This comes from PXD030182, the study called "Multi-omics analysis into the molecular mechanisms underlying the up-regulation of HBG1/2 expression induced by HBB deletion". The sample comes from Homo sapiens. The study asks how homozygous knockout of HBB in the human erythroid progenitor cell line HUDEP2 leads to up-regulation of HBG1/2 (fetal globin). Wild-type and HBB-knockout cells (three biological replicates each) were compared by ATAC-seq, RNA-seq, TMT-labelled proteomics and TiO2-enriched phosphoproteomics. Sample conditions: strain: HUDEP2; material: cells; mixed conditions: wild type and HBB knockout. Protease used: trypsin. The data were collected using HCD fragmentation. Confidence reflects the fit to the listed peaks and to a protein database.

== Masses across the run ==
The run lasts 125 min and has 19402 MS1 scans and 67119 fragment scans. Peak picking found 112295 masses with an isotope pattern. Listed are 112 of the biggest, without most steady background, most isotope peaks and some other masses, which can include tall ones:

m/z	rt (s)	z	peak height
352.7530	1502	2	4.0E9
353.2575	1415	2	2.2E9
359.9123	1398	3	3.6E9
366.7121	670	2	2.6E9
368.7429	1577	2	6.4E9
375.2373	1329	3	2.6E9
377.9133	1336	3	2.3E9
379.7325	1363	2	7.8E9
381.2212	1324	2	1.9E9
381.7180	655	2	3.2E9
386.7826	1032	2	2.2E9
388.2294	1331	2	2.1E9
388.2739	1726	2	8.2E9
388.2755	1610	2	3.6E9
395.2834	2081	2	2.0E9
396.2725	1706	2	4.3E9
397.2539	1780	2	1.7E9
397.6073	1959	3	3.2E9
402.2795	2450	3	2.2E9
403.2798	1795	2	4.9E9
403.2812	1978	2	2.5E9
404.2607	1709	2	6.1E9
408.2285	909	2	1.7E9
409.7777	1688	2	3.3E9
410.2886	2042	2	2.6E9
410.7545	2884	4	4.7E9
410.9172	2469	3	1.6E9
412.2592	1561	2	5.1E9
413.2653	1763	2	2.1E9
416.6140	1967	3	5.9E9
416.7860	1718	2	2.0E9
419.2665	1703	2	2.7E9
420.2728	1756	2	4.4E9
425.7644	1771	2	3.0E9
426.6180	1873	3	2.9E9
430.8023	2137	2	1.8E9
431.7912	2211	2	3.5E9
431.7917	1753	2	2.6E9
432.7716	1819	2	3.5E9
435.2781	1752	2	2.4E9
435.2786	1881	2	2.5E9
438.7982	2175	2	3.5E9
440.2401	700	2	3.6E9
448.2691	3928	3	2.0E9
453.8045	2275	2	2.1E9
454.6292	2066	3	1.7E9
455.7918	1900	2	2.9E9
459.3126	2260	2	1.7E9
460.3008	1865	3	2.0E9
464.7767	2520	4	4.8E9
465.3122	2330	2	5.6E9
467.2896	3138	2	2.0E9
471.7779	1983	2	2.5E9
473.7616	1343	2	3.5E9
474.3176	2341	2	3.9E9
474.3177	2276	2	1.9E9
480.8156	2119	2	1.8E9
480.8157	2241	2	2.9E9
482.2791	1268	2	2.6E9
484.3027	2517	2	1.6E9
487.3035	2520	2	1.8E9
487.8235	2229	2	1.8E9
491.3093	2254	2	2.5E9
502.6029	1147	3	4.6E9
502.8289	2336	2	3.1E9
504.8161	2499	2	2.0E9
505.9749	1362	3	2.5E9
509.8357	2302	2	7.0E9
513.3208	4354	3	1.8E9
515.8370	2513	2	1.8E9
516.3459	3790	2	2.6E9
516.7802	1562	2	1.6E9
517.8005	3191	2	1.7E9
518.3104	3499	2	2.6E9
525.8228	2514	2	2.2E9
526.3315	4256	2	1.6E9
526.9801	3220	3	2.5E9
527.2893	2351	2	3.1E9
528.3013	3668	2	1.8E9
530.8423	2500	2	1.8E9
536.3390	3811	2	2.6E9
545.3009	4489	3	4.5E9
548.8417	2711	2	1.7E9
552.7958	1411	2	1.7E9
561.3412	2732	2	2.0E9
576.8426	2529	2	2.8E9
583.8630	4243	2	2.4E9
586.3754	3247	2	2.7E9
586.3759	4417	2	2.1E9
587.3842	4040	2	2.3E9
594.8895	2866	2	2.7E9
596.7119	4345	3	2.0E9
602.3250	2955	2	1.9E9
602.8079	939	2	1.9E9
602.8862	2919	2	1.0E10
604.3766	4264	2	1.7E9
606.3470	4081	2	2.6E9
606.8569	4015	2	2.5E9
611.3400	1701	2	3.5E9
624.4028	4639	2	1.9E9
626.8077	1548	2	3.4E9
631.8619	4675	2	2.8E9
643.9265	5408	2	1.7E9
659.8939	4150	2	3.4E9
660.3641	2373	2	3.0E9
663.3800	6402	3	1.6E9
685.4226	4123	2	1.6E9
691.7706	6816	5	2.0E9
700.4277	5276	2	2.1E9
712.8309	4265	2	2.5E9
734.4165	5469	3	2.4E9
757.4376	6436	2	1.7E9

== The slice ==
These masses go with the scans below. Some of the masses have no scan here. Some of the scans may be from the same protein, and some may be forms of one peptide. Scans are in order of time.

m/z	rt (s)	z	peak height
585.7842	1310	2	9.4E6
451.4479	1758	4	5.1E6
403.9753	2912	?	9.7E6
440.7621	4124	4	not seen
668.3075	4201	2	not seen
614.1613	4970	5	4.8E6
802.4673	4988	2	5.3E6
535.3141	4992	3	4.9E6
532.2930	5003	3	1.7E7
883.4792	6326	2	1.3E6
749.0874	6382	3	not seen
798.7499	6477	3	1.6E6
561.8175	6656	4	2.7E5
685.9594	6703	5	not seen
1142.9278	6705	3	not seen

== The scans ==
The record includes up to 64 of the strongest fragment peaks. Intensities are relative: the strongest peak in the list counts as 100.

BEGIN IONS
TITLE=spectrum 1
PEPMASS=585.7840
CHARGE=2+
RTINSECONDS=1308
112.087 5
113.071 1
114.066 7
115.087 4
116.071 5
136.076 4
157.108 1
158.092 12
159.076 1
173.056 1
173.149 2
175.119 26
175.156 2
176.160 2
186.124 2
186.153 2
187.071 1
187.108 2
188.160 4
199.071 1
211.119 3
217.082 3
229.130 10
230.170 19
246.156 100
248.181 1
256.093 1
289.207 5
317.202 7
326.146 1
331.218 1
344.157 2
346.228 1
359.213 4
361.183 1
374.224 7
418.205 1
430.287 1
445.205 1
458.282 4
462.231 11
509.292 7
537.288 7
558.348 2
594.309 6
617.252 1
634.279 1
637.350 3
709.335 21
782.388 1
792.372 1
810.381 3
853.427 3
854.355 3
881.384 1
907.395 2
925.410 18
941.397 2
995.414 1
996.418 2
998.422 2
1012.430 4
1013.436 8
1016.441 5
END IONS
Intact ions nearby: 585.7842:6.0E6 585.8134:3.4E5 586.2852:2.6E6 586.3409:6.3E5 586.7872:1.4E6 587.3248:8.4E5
Likeliest peptide: [+229.1629]-SGYGDTDAR
Estimated probability: 99%
Protein: Ragulator complex protein LAMTOR2 (LAMTOR2, Q9Y2Q5)
Interpreted peaks:
| m/z | ion |
|---|---|
| 175.12 | y_1 |
| 246.16 | y_2 |
| 361.18 | y_3 |
| 462.23 | y_4 |
| 634.28 | y_6 |
| 317.20 | b_1 |
| 374.22 | b_2 |
| 537.29 | b_3 |
| 594.31 | b_4 |
| 709.34 | b_5 |
| 810.38 | b_6 |
| 925.41 | b_7 |
| 157.11 | y_1-H2O |
| 158.09 | y_1-NH3 |
| 229.13 | y_2-NH3 |
| 344.16 | y_3-NH3 |
| 445.21 | y_4-NH3 |
| 617.25 | y_6-NH3 |
| 792.37 | b_6-H2O |
| 907.40 | b_7-H2O |
| 289.21 | a_1 |
| 346.23 | a_2 |
| 509.29 | a_3 |
| 782.39 | a_6 |
| 159.08 | DA-CO internal |
| 173.06 | GD internal |
| 187.07 | DA internal |
| 199.07 | DT-H2O internal |
| 217.08 | DT internal |
| 112.09 | imm. R-NH3 |
| 136.08 | imm. Y |
| 230.17 | intact tag |

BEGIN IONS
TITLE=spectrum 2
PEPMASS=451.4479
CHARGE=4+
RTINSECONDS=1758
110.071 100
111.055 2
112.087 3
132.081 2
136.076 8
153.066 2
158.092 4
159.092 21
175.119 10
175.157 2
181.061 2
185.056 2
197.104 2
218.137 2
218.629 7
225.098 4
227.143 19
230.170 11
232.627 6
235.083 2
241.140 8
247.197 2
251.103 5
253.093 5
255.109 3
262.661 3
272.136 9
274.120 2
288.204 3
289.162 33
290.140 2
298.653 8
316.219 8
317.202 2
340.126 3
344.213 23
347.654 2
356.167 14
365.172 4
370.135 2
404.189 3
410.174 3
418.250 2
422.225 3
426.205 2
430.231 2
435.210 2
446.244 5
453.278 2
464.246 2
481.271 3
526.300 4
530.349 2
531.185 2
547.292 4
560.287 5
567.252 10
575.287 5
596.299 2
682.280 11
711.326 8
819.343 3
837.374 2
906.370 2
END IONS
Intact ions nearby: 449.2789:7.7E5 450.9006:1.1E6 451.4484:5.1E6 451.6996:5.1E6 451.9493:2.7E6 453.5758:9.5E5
Likeliest peptide: [+229.1629]-NHDDWSHDYDNR
Estimated probability: 99%
Protein: RNA-binding protein 7 (RBM7, Q9Y580)
Interpreted peaks:
| m/z | ion |
|---|---|
| 175.12 | y_1 |
| 289.16 | y_2 |
| 404.19 | y_3 |
| 567.25 | y_4 |
| 682.28 | y_5 |
| 819.34 | y_6 |
| 410.17 | y_6^2 |
| 906.37 | y_7 |
| 344.21 | b_1 |
| 481.27 | b_2 |
| 241.14 | b_2^2 |
| 596.30 | b_3 |
| 298.65 | b_3^2 |
| 711.33 | b_4 |
| 356.17 | b_4^2 |
| 158.09 | y_1-NH3 |
| 272.14 | y_2-NH3 |
| 464.25 | b_2-NH3 |
| 232.63 | b_2-NH3^2 |
| 290.14 | b_3-NH3^2 |
| 347.65 | b_4-NH3^2 |
| 316.22 | a_1 |
| 453.28 | a_2 |
| 197.10 | SH-CO internal |
| 225.10 | SH internal |
| 253.09 | HD internal |
| 274.12 | WS internal |
| 340.13 | SHD internal |
| 531.19 | HDYD internal |
| 110.07 | imm. H |
| 112.09 | imm. R-NH3 |
| 136.08 | imm. Y |
| 159.09 | imm. W |
| 230.17 | intact tag |

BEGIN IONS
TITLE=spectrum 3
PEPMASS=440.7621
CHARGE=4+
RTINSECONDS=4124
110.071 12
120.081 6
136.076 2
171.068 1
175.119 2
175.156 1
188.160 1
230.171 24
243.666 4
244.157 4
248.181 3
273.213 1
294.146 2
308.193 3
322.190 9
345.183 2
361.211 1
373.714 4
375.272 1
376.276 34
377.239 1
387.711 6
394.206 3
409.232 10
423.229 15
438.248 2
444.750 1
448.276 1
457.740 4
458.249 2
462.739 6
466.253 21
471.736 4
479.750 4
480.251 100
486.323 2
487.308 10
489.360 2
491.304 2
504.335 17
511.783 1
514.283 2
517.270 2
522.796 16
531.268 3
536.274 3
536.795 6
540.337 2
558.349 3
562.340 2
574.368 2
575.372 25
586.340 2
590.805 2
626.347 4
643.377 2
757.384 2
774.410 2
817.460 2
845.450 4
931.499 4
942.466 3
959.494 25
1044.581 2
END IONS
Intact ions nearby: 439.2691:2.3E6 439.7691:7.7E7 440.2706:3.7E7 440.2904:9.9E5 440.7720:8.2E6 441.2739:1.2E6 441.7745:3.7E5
Likeliest peptide: [+229.1629]-RQEMANILAQK[+229.1629]
Estimated probability: 99%
Protein: Engulfment and cell motility protein 1 (ELMO1, Q92556)
Interpreted peaks:
| m/z | ion |
|---|---|
| 376.28 | y_1 |
| 504.34 | y_2 |
| 575.37 | y_3 |
| 643.38 | b_3 |
| 322.19 | b_3^2 |
| 774.41 | b_4 |
| 387.71 | b_4^2 |
| 845.45 | b_5 |
| 423.23 | b_5^2 |
| 959.49 | b_6 |
| 480.25 | b_6^2 |
| 536.80 | b_7^2 |
| 486.32 | y_2-H2O |
| 487.31 | y_2-NH3 |
| 244.16 | y_2-NH3^2 |
| 558.35 | y_3-NH3 |
| 626.35 | b_3-NH3 |
| 757.38 | b_4-NH3 |
| 942.47 | b_6-NH3 |
| 471.74 | b_6-NH3^2 |
| 817.46 | a_5 |
| 931.50 | a_6 |
| 230.17 | intact tag |

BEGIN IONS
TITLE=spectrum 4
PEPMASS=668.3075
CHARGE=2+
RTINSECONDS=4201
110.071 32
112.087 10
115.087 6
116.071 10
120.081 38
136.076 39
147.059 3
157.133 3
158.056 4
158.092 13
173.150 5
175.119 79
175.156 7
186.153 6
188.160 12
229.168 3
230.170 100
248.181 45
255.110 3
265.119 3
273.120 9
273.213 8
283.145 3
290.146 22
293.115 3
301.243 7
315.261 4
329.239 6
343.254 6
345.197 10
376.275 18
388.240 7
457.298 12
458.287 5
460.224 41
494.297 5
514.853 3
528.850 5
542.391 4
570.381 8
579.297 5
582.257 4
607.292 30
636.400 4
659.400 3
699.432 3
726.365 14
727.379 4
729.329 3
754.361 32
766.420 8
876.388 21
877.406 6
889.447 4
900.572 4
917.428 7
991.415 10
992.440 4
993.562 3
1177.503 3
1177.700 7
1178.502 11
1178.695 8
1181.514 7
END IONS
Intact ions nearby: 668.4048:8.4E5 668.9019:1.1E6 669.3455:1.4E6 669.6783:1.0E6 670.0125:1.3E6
Likeliest peptide: [+229.1629]-DDFFYEDR
Estimated probability: 99%
Protein: RNA-binding protein 7 (RBM7, Q9Y580)
Interpreted peaks:
| m/z | ion |
|---|---|
| 175.12 | y_1 |
| 290.15 | y_2 |
| 582.26 | y_4 |
| 876.39 | y_6 |
| 991.42 | y_7 |
| 345.20 | b_1 |
| 460.22 | b_2 |
| 607.29 | b_3 |
| 754.36 | b_4 |
| 917.43 | b_5 |
| 158.09 | y_1-NH3 |
| 273.12 | y_2-NH3 |
| 579.30 | a_3 |
| 726.37 | a_4 |
| 265.12 | YE-CO internal |
| 293.12 | YE internal |
| 112.09 | imm. R-NH3 |
| 120.08 | imm. F |
| 136.08 | imm. Y |
| 230.17 | intact tag |

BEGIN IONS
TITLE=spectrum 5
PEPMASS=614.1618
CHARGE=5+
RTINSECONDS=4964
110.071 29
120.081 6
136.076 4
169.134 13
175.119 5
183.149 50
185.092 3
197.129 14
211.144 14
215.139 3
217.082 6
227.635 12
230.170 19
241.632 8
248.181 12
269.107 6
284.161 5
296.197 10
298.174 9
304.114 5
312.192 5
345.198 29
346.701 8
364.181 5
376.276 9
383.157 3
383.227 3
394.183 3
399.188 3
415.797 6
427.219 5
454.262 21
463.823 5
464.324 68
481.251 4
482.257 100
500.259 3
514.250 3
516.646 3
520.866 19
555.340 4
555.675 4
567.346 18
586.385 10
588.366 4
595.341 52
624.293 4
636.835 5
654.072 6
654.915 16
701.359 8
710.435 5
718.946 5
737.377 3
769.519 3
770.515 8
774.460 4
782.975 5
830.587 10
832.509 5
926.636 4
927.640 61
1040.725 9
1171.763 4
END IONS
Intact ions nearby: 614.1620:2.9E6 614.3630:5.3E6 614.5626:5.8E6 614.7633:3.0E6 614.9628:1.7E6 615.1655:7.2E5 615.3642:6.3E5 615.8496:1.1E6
Likeliest peptide: [+229.1629]-DHIPITDSPVVVQQHMLPPK[+229.1629]K[+229.1629]
Estimated probability: 99%
Protein: Nuclear pore complex protein Nup155 (NUP155, O75694)
Interpreted peaks:
| m/z | ion |
|---|---|
| 376.28 | y_1 |
| 830.59 | y_3 |
| 415.80 | y_3^2 |
| 927.64 | y_4 |
| 464.32 | y_4^2 |
| 1040.73 | y_5 |
| 520.87 | y_5^2 |
| 1171.76 | y_6 |
| 586.39 | y_6^2 |
| 654.92 | y_7^2 |
| 718.95 | y_8^2 |
| 782.98 | y_9^2 |
| 832.51 | y_10^2 |
| 555.34 | y_10^3 |
| 588.37 | y_11^3 |
| 345.20 | b_1 |
| 482.26 | b_2 |
| 241.63 | b_2^2 |
| 595.34 | b_3 |
| 298.17 | b_3^2 |
| 346.70 | b_4^2 |
| 710.44 | y_8-NH3^2 |
| 774.46 | y_9-NH3^2 |
| 454.26 | a_2 |
| 567.35 | a_3 |
| 169.13 | PV-CO internal |
| 183.15 | IP-CO internal |
| 185.09 | SP internal |
| 197.13 | PV internal |
| 211.14 | IP internal |
| 215.14 | IT internal |
| 217.08 | TD internal |
| 269.11 | HM internal |
| 284.16 | SPV internal |
| 296.20 | PVV internal |
| 304.11 | TDS internal |
| 312.19 | PIT internal |
| 383.23 | SPVV internal |
| 394.18 | QQH internal |
| 399.19 | DSPV internal |
| 427.22 | PITD internal |
| 514.25 | PITDS internal |
| 110.07 | imm. H |
| 230.17 | intact tag |
| 555.68 | y_10^3 M+1 |

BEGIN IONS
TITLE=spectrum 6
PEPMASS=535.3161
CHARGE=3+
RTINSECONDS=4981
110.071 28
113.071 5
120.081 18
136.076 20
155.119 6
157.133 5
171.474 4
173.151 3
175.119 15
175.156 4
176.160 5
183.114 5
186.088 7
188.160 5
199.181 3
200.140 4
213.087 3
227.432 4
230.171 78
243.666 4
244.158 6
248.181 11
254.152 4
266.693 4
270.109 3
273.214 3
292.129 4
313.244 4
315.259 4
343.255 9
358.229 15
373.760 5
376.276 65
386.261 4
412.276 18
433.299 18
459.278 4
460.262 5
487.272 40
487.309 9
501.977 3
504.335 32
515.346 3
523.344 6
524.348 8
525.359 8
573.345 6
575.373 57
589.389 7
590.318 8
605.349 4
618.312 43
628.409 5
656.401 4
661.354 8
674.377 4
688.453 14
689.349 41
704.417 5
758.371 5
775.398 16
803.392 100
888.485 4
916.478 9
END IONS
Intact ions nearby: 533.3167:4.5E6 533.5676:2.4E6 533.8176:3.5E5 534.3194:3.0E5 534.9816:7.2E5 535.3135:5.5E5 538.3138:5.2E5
Against scan 3, this peptide measures about 156.09 Da lighter. Recurring here: scan 3's y_1, y_2 and y_3. Moved by the same mass: that scan's b_3 to 487.27 (b_2 here), b_4 to 618.31 (b_3 here), b_5 to 689.35 (b_4 here), b_6 to 803.39 (b_5 here).
Likeliest peptide: [+229.1629]-QEMANILAQK[+229.1629]
Estimated probability: 99%
Protein: Engulfment and cell motility protein 1 (ELMO1, Q92556)
Interpreted peaks:
| m/z | ion |
|---|---|
| 376.28 | y_1 |
| 504.34 | y_2 |
| 575.37 | y_3 |
| 688.45 | y_4 |
| 358.23 | b_1 |
| 487.27 | b_2 |
| 618.31 | b_3 |
| 689.35 | b_4 |
| 803.39 | b_5 |
| 916.48 | b_6 |
| 487.31 | y_2-NH3 |
| 244.16 | y_2-NH3^2 |
| 459.28 | a_2 |
| 590.32 | a_3 |
| 661.35 | a_4 |
| 775.40 | a_5 |
| 888.49 | a_6 |
| 186.09 | AN internal |
| 230.17 | intact tag |

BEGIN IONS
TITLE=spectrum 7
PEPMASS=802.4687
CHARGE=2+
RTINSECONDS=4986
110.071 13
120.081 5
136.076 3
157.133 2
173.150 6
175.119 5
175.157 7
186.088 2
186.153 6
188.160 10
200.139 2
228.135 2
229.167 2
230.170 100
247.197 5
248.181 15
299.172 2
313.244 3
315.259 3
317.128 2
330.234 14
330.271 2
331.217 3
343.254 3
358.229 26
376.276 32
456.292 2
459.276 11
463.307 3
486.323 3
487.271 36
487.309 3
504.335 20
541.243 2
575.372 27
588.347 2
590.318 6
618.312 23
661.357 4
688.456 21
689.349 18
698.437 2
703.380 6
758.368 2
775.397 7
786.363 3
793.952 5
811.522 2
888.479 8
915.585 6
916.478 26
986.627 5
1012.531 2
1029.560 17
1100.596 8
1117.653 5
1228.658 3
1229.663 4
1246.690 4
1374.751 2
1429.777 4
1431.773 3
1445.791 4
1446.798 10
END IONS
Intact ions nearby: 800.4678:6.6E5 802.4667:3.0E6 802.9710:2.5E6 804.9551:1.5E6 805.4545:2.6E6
Same neutral mass as scan 6, at another charge and at about the same time. Shared peaks include scan 6's b_2, b_3, b_4, b_6, y_1, y_2, y_3 and y_4.
Likeliest peptide: [+229.1629]-QEMANILAQK[+229.1629]
Estimated probability: 99%
Protein: Engulfment and cell motility protein 1 (ELMO1, Q92556)
Interpreted peaks:
| m/z | ion |
|---|---|
| 376.28 | y_1 |
| 504.34 | y_2 |
| 575.37 | y_3 |
| 688.46 | y_4 |
| 915.59 | y_6 |
| 986.63 | y_7 |
| 1117.65 | y_8 |
| 358.23 | b_1 |
| 487.27 | b_2 |
| 618.31 | b_3 |
| 689.35 | b_4 |
| 916.48 | b_6 |
| 1029.56 | b_7 |
| 1100.60 | b_8 |
| 1228.66 | b_9 |
| 486.32 | y_2-H2O |
| 487.31 | y_2-NH3 |
| 786.36 | b_5-NH3 |
| 1012.53 | b_7-NH3 |
| 330.23 | a_1 |
| 459.28 | a_2 |
| 590.32 | a_3 |
| 661.36 | a_4 |
| 888.48 | a_6 |
| 793.95 | parent-NH3^2 |
| 186.09 | AN internal |
| 200.14 | NI-CO internal |
| 228.14 | NI internal |
| 299.17 | ANI internal |
| 317.13 | MAN internal |
| 230.17 | intact tag |
| 1229.66 | b_9 M+1 |

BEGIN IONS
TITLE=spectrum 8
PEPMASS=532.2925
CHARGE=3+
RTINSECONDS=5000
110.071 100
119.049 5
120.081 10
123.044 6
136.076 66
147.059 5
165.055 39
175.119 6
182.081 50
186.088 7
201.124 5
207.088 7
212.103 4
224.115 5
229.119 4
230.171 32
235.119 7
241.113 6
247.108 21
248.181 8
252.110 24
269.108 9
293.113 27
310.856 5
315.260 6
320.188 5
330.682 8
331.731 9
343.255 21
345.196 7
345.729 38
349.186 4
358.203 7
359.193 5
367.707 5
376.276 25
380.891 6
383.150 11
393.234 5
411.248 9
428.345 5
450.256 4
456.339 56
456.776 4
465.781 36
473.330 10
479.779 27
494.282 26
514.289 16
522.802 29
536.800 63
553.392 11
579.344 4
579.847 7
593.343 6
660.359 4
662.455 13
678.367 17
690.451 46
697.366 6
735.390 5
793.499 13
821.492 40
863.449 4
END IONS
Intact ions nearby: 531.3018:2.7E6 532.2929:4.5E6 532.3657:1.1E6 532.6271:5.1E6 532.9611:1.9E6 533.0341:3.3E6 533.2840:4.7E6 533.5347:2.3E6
Likeliest peptide: [+229.1629]-LLPHMHNIVEY
Estimated probability: 99%
Protein: Transportin-1 (TNPO1, Q92973)
Interpreted peaks:
| m/z | ion |
|---|---|
| 182.08 | y_1 |
| 343.26 | b_1 |
| 456.34 | b_2 |
| 553.39 | b_3 |
| 690.45 | b_4 |
| 345.73 | b_4^2 |
| 821.49 | b_5 |
| 411.25 | b_5^2 |
| 479.78 | b_6^2 |
| 536.80 | b_7^2 |
| 593.34 | b_8^2 |
| 293.11 | y_2-H2O |
| 315.26 | a_1 |
| 428.35 | a_2 |
| 662.46 | a_4 |
| 793.50 | a_5 |
| 201.12 | VE-CO internal |
| 224.12 | HN-CO internal |
| 229.12 | VE internal |
| 235.12 | PH internal |
| 241.11 | HM-CO internal |
| 252.11 | HN internal |
| 269.11 | HM internal |
| 383.15 | MHN internal |
| 110.07 | imm. H |
| 136.08 | imm. Y |
| 230.17 | intact tag |

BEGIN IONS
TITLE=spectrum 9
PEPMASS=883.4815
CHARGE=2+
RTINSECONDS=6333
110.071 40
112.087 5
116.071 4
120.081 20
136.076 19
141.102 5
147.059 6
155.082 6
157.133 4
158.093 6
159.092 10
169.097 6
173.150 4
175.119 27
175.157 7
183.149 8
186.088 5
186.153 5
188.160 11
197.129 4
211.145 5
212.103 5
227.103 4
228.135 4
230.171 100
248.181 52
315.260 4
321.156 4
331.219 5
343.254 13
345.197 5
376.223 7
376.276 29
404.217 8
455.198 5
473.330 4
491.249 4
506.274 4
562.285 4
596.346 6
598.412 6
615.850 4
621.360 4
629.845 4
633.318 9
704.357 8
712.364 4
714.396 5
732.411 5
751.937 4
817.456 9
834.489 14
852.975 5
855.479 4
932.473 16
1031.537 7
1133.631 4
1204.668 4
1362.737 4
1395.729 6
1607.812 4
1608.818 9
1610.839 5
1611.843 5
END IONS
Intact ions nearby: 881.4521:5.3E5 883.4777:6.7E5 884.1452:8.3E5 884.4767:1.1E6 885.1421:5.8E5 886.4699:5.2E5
Likeliest peptide: [+229.1629]-C[+71.0371]SAAALDVLANVYR
Estimated probability: 90%
Protein: Transportin-1 (TNPO1, Q92973)
Interpreted peaks:
| m/z | ion |
|---|---|
| 175.12 | y_1 |
| 834.49 | y_7 |
| 1133.63 | y_10 |
| 1204.67 | y_11 |
| 1362.74 | y_13 |
| 404.22 | b_1 |
| 491.25 | b_2 |
| 562.29 | b_3 |
| 633.32 | b_4 |
| 704.36 | b_5 |
| 932.47 | b_7 |
| 1031.54 | b_8 |
| 158.09 | y_1-NH3 |
| 321.16 | y_2-NH3 |
| 629.85 | y_12-NH3^2 |
| 376.22 | a_1 |
| 112.09 | imm. R-NH3 |
| 136.08 | imm. Y |
| 230.17 | intact tag |

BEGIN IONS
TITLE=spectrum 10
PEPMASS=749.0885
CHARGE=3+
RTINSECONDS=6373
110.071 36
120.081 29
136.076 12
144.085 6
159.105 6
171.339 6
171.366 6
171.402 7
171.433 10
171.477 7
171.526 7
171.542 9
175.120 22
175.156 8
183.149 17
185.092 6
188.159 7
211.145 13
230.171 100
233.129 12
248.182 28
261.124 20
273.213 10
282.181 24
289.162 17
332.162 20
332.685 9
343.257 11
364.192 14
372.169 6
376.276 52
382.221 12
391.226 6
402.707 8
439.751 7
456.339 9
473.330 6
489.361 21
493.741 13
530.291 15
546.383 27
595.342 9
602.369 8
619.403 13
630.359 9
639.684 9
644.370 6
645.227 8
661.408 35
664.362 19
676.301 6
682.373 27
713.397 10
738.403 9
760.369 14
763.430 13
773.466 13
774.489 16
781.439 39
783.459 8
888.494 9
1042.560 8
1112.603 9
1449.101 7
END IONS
Likeliest peptide: [+229.1629]-HEVSVPYAMNLLN[+0.9840]GIK[+229.1629] isolated at M+1
Estimated probability: 90%
Protein: RNA-binding protein 7 (RBM7, Q9Y580)
Interpreted peaks:
| m/z | ion |
|---|---|
| 376.28 | y_1 |
| 489.36 | y_2 |
| 546.38 | y_3 |
| 661.41 | y_4 |
| 774.49 | y_5 |
| 595.34 | b_3 |
| 682.37 | b_4 |
| 781.44 | b_5 |
| 391.23 | b_5^2 |
| 439.75 | b_6^2 |
| 1112.60 | b_8 |
| 664.36 | b_4-H2O |
| 332.69 | b_4-H2O^2 |
| 763.43 | b_5-H2O |
| 382.22 | b_5-H2O^2 |
| 332.16 | PYA internal |
| 110.07 | imm. H |
| 136.08 | imm. Y |
| 230.17 | intact tag |

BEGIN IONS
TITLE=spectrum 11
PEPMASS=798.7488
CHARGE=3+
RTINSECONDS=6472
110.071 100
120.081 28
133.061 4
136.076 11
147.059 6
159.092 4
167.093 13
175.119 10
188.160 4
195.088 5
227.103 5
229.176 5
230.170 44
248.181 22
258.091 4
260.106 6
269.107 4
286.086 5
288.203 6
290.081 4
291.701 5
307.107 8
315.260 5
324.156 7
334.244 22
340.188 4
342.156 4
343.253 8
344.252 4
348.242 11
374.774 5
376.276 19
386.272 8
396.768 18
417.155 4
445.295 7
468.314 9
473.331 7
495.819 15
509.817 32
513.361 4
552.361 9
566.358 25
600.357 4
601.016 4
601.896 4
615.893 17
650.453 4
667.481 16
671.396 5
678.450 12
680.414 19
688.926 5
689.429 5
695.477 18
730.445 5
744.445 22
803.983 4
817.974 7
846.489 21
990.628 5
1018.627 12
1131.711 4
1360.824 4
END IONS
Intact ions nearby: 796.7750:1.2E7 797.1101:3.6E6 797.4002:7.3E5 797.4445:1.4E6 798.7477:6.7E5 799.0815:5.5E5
Likeliest peptide: [+229.1629]-RVPLPPELVEQFGHMQC[+71.0371]N
Estimated probability: 90%
Protein: Nuclear pore complex protein Nup155 (NUP155, O75694)
Interpreted peaks:
| m/z | ion |
|---|---|
| 133.06 | y_1 |
| 307.11 | y_2 |
| 386.27 | b_1 |
| 291.70 | b_3^2 |
| 695.48 | b_4 |
| 348.24 | b_4^2 |
| 396.77 | b_5^2 |
| 445.30 | b_6^2 |
| 1018.63 | b_7 |
| 509.82 | b_7^2 |
| 1131.71 | b_8 |
| 566.36 | b_8^2 |
| 615.89 | b_9^2 |
| 680.41 | b_10^2 |
| 744.45 | b_11^2 |
| 817.97 | b_12^2 |
| 846.49 | b_13^2 |
| 290.08 | y_2-NH3 |
| 417.16 | y_3-H2O |
| 468.31 | b_2-NH3 |
| 678.45 | b_4-NH3 |
| 667.48 | a_4 |
| 990.63 | a_7 |
| 167.09 | GH-CO internal |
| 195.09 | GH internal |
| 227.10 | PE internal |
| 260.11 | MQ internal |
| 269.11 | HM internal |
| 324.16 | PPE internal |
| 340.19 | PEL internal |
| 342.16 | FGH internal |
| 110.07 | imm. H |
| 120.08 | imm. F |
| 230.17 | intact tag |

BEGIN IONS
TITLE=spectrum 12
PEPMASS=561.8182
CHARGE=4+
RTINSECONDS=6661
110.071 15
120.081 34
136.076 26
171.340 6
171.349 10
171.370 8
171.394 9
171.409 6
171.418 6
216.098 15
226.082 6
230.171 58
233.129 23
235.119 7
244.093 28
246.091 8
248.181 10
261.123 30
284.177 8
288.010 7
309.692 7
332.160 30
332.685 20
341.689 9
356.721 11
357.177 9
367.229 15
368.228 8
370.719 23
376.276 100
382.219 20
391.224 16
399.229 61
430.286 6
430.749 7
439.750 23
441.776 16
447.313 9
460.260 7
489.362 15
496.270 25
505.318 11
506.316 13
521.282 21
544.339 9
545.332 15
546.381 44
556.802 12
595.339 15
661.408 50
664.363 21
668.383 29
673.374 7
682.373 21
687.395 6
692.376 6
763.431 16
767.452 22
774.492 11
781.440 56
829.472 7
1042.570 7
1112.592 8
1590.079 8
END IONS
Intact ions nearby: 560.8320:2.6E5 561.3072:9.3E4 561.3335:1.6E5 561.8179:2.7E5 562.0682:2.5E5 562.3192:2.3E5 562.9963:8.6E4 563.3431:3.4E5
Likeliest peptide: [+229.1629]-HEVSVPYAMNLLN[+0.9840]GIK[+229.1629]
Estimated probability: 90%
Protein: RNA-binding protein 7 (RBM7, Q9Y580)
Interpreted peaks:
| m/z | ion |
|---|---|
| 376.28 | y_1 |
| 489.36 | y_2 |
| 546.38 | y_3 |
| 661.41 | y_4 |
| 774.49 | y_5 |
| 367.23 | b_1 |
| 496.27 | b_2 |
| 595.34 | b_3 |
| 682.37 | b_4 |
| 341.69 | b_4^2 |
| 781.44 | b_5 |
| 391.22 | b_5^2 |
| 439.75 | b_6^2 |
| 521.28 | b_7^2 |
| 1112.59 | b_8 |
| 556.80 | b_8^2 |
| 664.36 | b_4-H2O |
| 332.69 | b_4-H2O^2 |
| 763.43 | b_5-H2O |
| 382.22 | b_5-H2O^2 |
| 430.75 | b_6-H2O^2 |
| 233.13 | PY-CO internal |
| 246.09 | MN internal |
| 261.12 | PY internal |
| 332.16 | PYA internal |
| 110.07 | imm. H |
| 136.08 | imm. Y |
| 230.17 | intact tag |

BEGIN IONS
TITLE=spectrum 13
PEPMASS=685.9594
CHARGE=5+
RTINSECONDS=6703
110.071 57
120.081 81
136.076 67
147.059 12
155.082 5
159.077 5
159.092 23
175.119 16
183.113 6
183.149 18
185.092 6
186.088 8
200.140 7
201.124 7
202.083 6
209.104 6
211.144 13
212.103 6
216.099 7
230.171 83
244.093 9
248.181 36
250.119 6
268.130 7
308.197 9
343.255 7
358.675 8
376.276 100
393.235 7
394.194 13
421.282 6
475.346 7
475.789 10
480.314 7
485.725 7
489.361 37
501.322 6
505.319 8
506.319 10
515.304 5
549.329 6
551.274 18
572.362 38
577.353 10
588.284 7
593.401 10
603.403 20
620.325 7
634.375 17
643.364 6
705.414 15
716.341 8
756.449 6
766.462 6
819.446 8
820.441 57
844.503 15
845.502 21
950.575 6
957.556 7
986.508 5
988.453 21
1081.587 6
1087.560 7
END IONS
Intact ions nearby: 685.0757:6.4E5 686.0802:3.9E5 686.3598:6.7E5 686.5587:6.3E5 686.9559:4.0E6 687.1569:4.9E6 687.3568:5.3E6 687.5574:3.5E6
Likeliest peptide: [+229.1629]-VTAAIASNIWAAYDRNGNQAFNEDNLK[+229.1629] isolated at M+1
Estimated probability: 40%
Alternatives: [+229.1629]-VTAAIASNIWAAYDRN[+0.9840]GNQAFNEDNLK[+229.1629] (15%); anything else (45%)
Deamidation and a 13C precursor both add about 1 Da.
Protein: Ragulator complex protein LAMTOR2 (LAMTOR2, Q9Y2Q5), if the peptide is right
Interpreted peaks for the leading candidate:
| m/z | ion |
|---|---|
| 376.28 | y_1 |
| 489.36 | y_2 |
| 603.40 | y_3 |
| 501.32 | b_3 |
| 572.36 | b_4 |
| 957.56 | b_8 |
| 120.08 | imm. F |
| 136.08 | imm. Y |
| 159.09 | imm. W |
| 230.17 | intact tag |

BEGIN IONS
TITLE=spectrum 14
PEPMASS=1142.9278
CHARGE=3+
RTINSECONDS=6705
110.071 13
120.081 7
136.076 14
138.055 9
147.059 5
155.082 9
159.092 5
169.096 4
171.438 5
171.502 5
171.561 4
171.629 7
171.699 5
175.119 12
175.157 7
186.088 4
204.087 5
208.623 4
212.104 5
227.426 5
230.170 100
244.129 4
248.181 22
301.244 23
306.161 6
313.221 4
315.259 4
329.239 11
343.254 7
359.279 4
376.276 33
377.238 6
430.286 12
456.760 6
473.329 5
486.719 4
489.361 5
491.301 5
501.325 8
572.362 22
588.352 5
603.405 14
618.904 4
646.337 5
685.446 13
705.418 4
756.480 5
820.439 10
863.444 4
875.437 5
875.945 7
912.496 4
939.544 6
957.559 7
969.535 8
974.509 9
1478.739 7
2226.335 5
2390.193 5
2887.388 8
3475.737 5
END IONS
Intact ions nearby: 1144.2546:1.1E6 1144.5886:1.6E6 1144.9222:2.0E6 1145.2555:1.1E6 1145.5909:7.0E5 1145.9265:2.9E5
Likeliest peptide: [+229.1629]-VTAAIASNIWAAYDRN[+0.9840]GNQAFNEDNLK[+229.1629] isolated at M+1
Estimated probability: 90%
Protein: Ragulator complex protein LAMTOR2 (LAMTOR2, Q9Y2Q5)
Interpreted peaks:
| m/z | ion |
|---|---|
| 376.28 | y_1 |
| 489.36 | y_2 |
| 603.41 | y_3 |
| 1478.74 | y_11 |
| 875.44 | y_13^2 |
| 329.24 | b_1 |
| 430.29 | b_2 |
| 501.33 | b_3 |
| 572.36 | b_4 |
| 685.45 | b_5 |
| 756.48 | b_6 |
| 957.56 | b_8 |
| 974.51 | b_16^2 |
| 939.54 | b_8-H2O |
| 301.24 | a_1 |
| 473.33 | a_3 |
| 244.13 | TAA internal |
| 120.08 | imm. F |
| 136.08 | imm. Y |
| 159.09 | imm. W |
| 230.17 | intact tag |
| 875.95 | y_13^2 M+1 |

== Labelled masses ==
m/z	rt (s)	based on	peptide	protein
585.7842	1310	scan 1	[+229.1629]-SGYGDTDAR	LAMTOR2
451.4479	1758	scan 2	[+229.1629]-NHDDWSHDYDNR	RBM7
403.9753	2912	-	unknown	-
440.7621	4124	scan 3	[+229.1629]-RQEMANILAQK[+229.1629]	ELMO1
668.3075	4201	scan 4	[+229.1629]-DDFFYEDR	RBM7
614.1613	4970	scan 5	[+229.1629]-DHIPITDSPVVVQQHMLPPK[+229.1629]K[+229.1629]	NUP155
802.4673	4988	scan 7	[+229.1629]-QEMANILAQK[+229.1629]	ELMO1
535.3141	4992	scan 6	[+229.1629]-QEMANILAQK[+229.1629]	ELMO1
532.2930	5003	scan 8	[+229.1629]-LLPHMHNIVEY	TNPO1
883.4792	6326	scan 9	[+229.1629]-C[+71.0371]SAAALDVLANVYR	TNPO1
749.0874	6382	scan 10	[+229.1629]-HEVSVPYAMNLLN[+0.9840]GIK[+229.1629] isolated at M+1	RBM7
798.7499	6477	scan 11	[+229.1629]-RVPLPPELVEQFGHMQC[+71.0371]N	NUP155
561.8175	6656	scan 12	[+229.1629]-HEVSVPYAMNLLN[+0.9840]GIK[+229.1629]	RBM7
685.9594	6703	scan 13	[+229.1629]-VTAAIASNIWAAYDRNGNQAFNEDNLK[+229.1629] isolated at M+1 (only a guess)	LAMTOR2, if the peptide is right
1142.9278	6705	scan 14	[+229.1629]-VTAAIASNIWAAYDRN[+0.9840]GNQAFNEDNLK[+229.1629] isolated at M+1	LAMTOR2

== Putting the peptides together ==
- Scans 1 and 14: 2 peptides of Ragulator complex protein LAMTOR2 (LAMTOR2, Q9Y2Q5). These scans cover residues 35-70 of its 125 residues. Scan 13 may belong here too.
- Scans 2, 4, 10 and 12: 3 peptides of RNA-binding protein 7 (RBM7, Q9Y580). These scans cover residues 59-74 and 233-252 of its 266 residues.
- Scans 3, 6 and 7: 2 peptides of Engulfment and cell motility protein 1 (ELMO1, Q92556). These scans cover residues 259-269 of its 727 residues.
- Scans 5 and 11: 2 peptides of Nuclear pore complex protein Nup155 (NUP155, O75694). These scans cover residues 86-103 and 479-499 of its 1391 residues.
- Scans 8 and 9: 2 peptides of Transportin-1 (TNPO1, Q92973). These scans cover residues 258-268 and 386-399 of its 898 residues.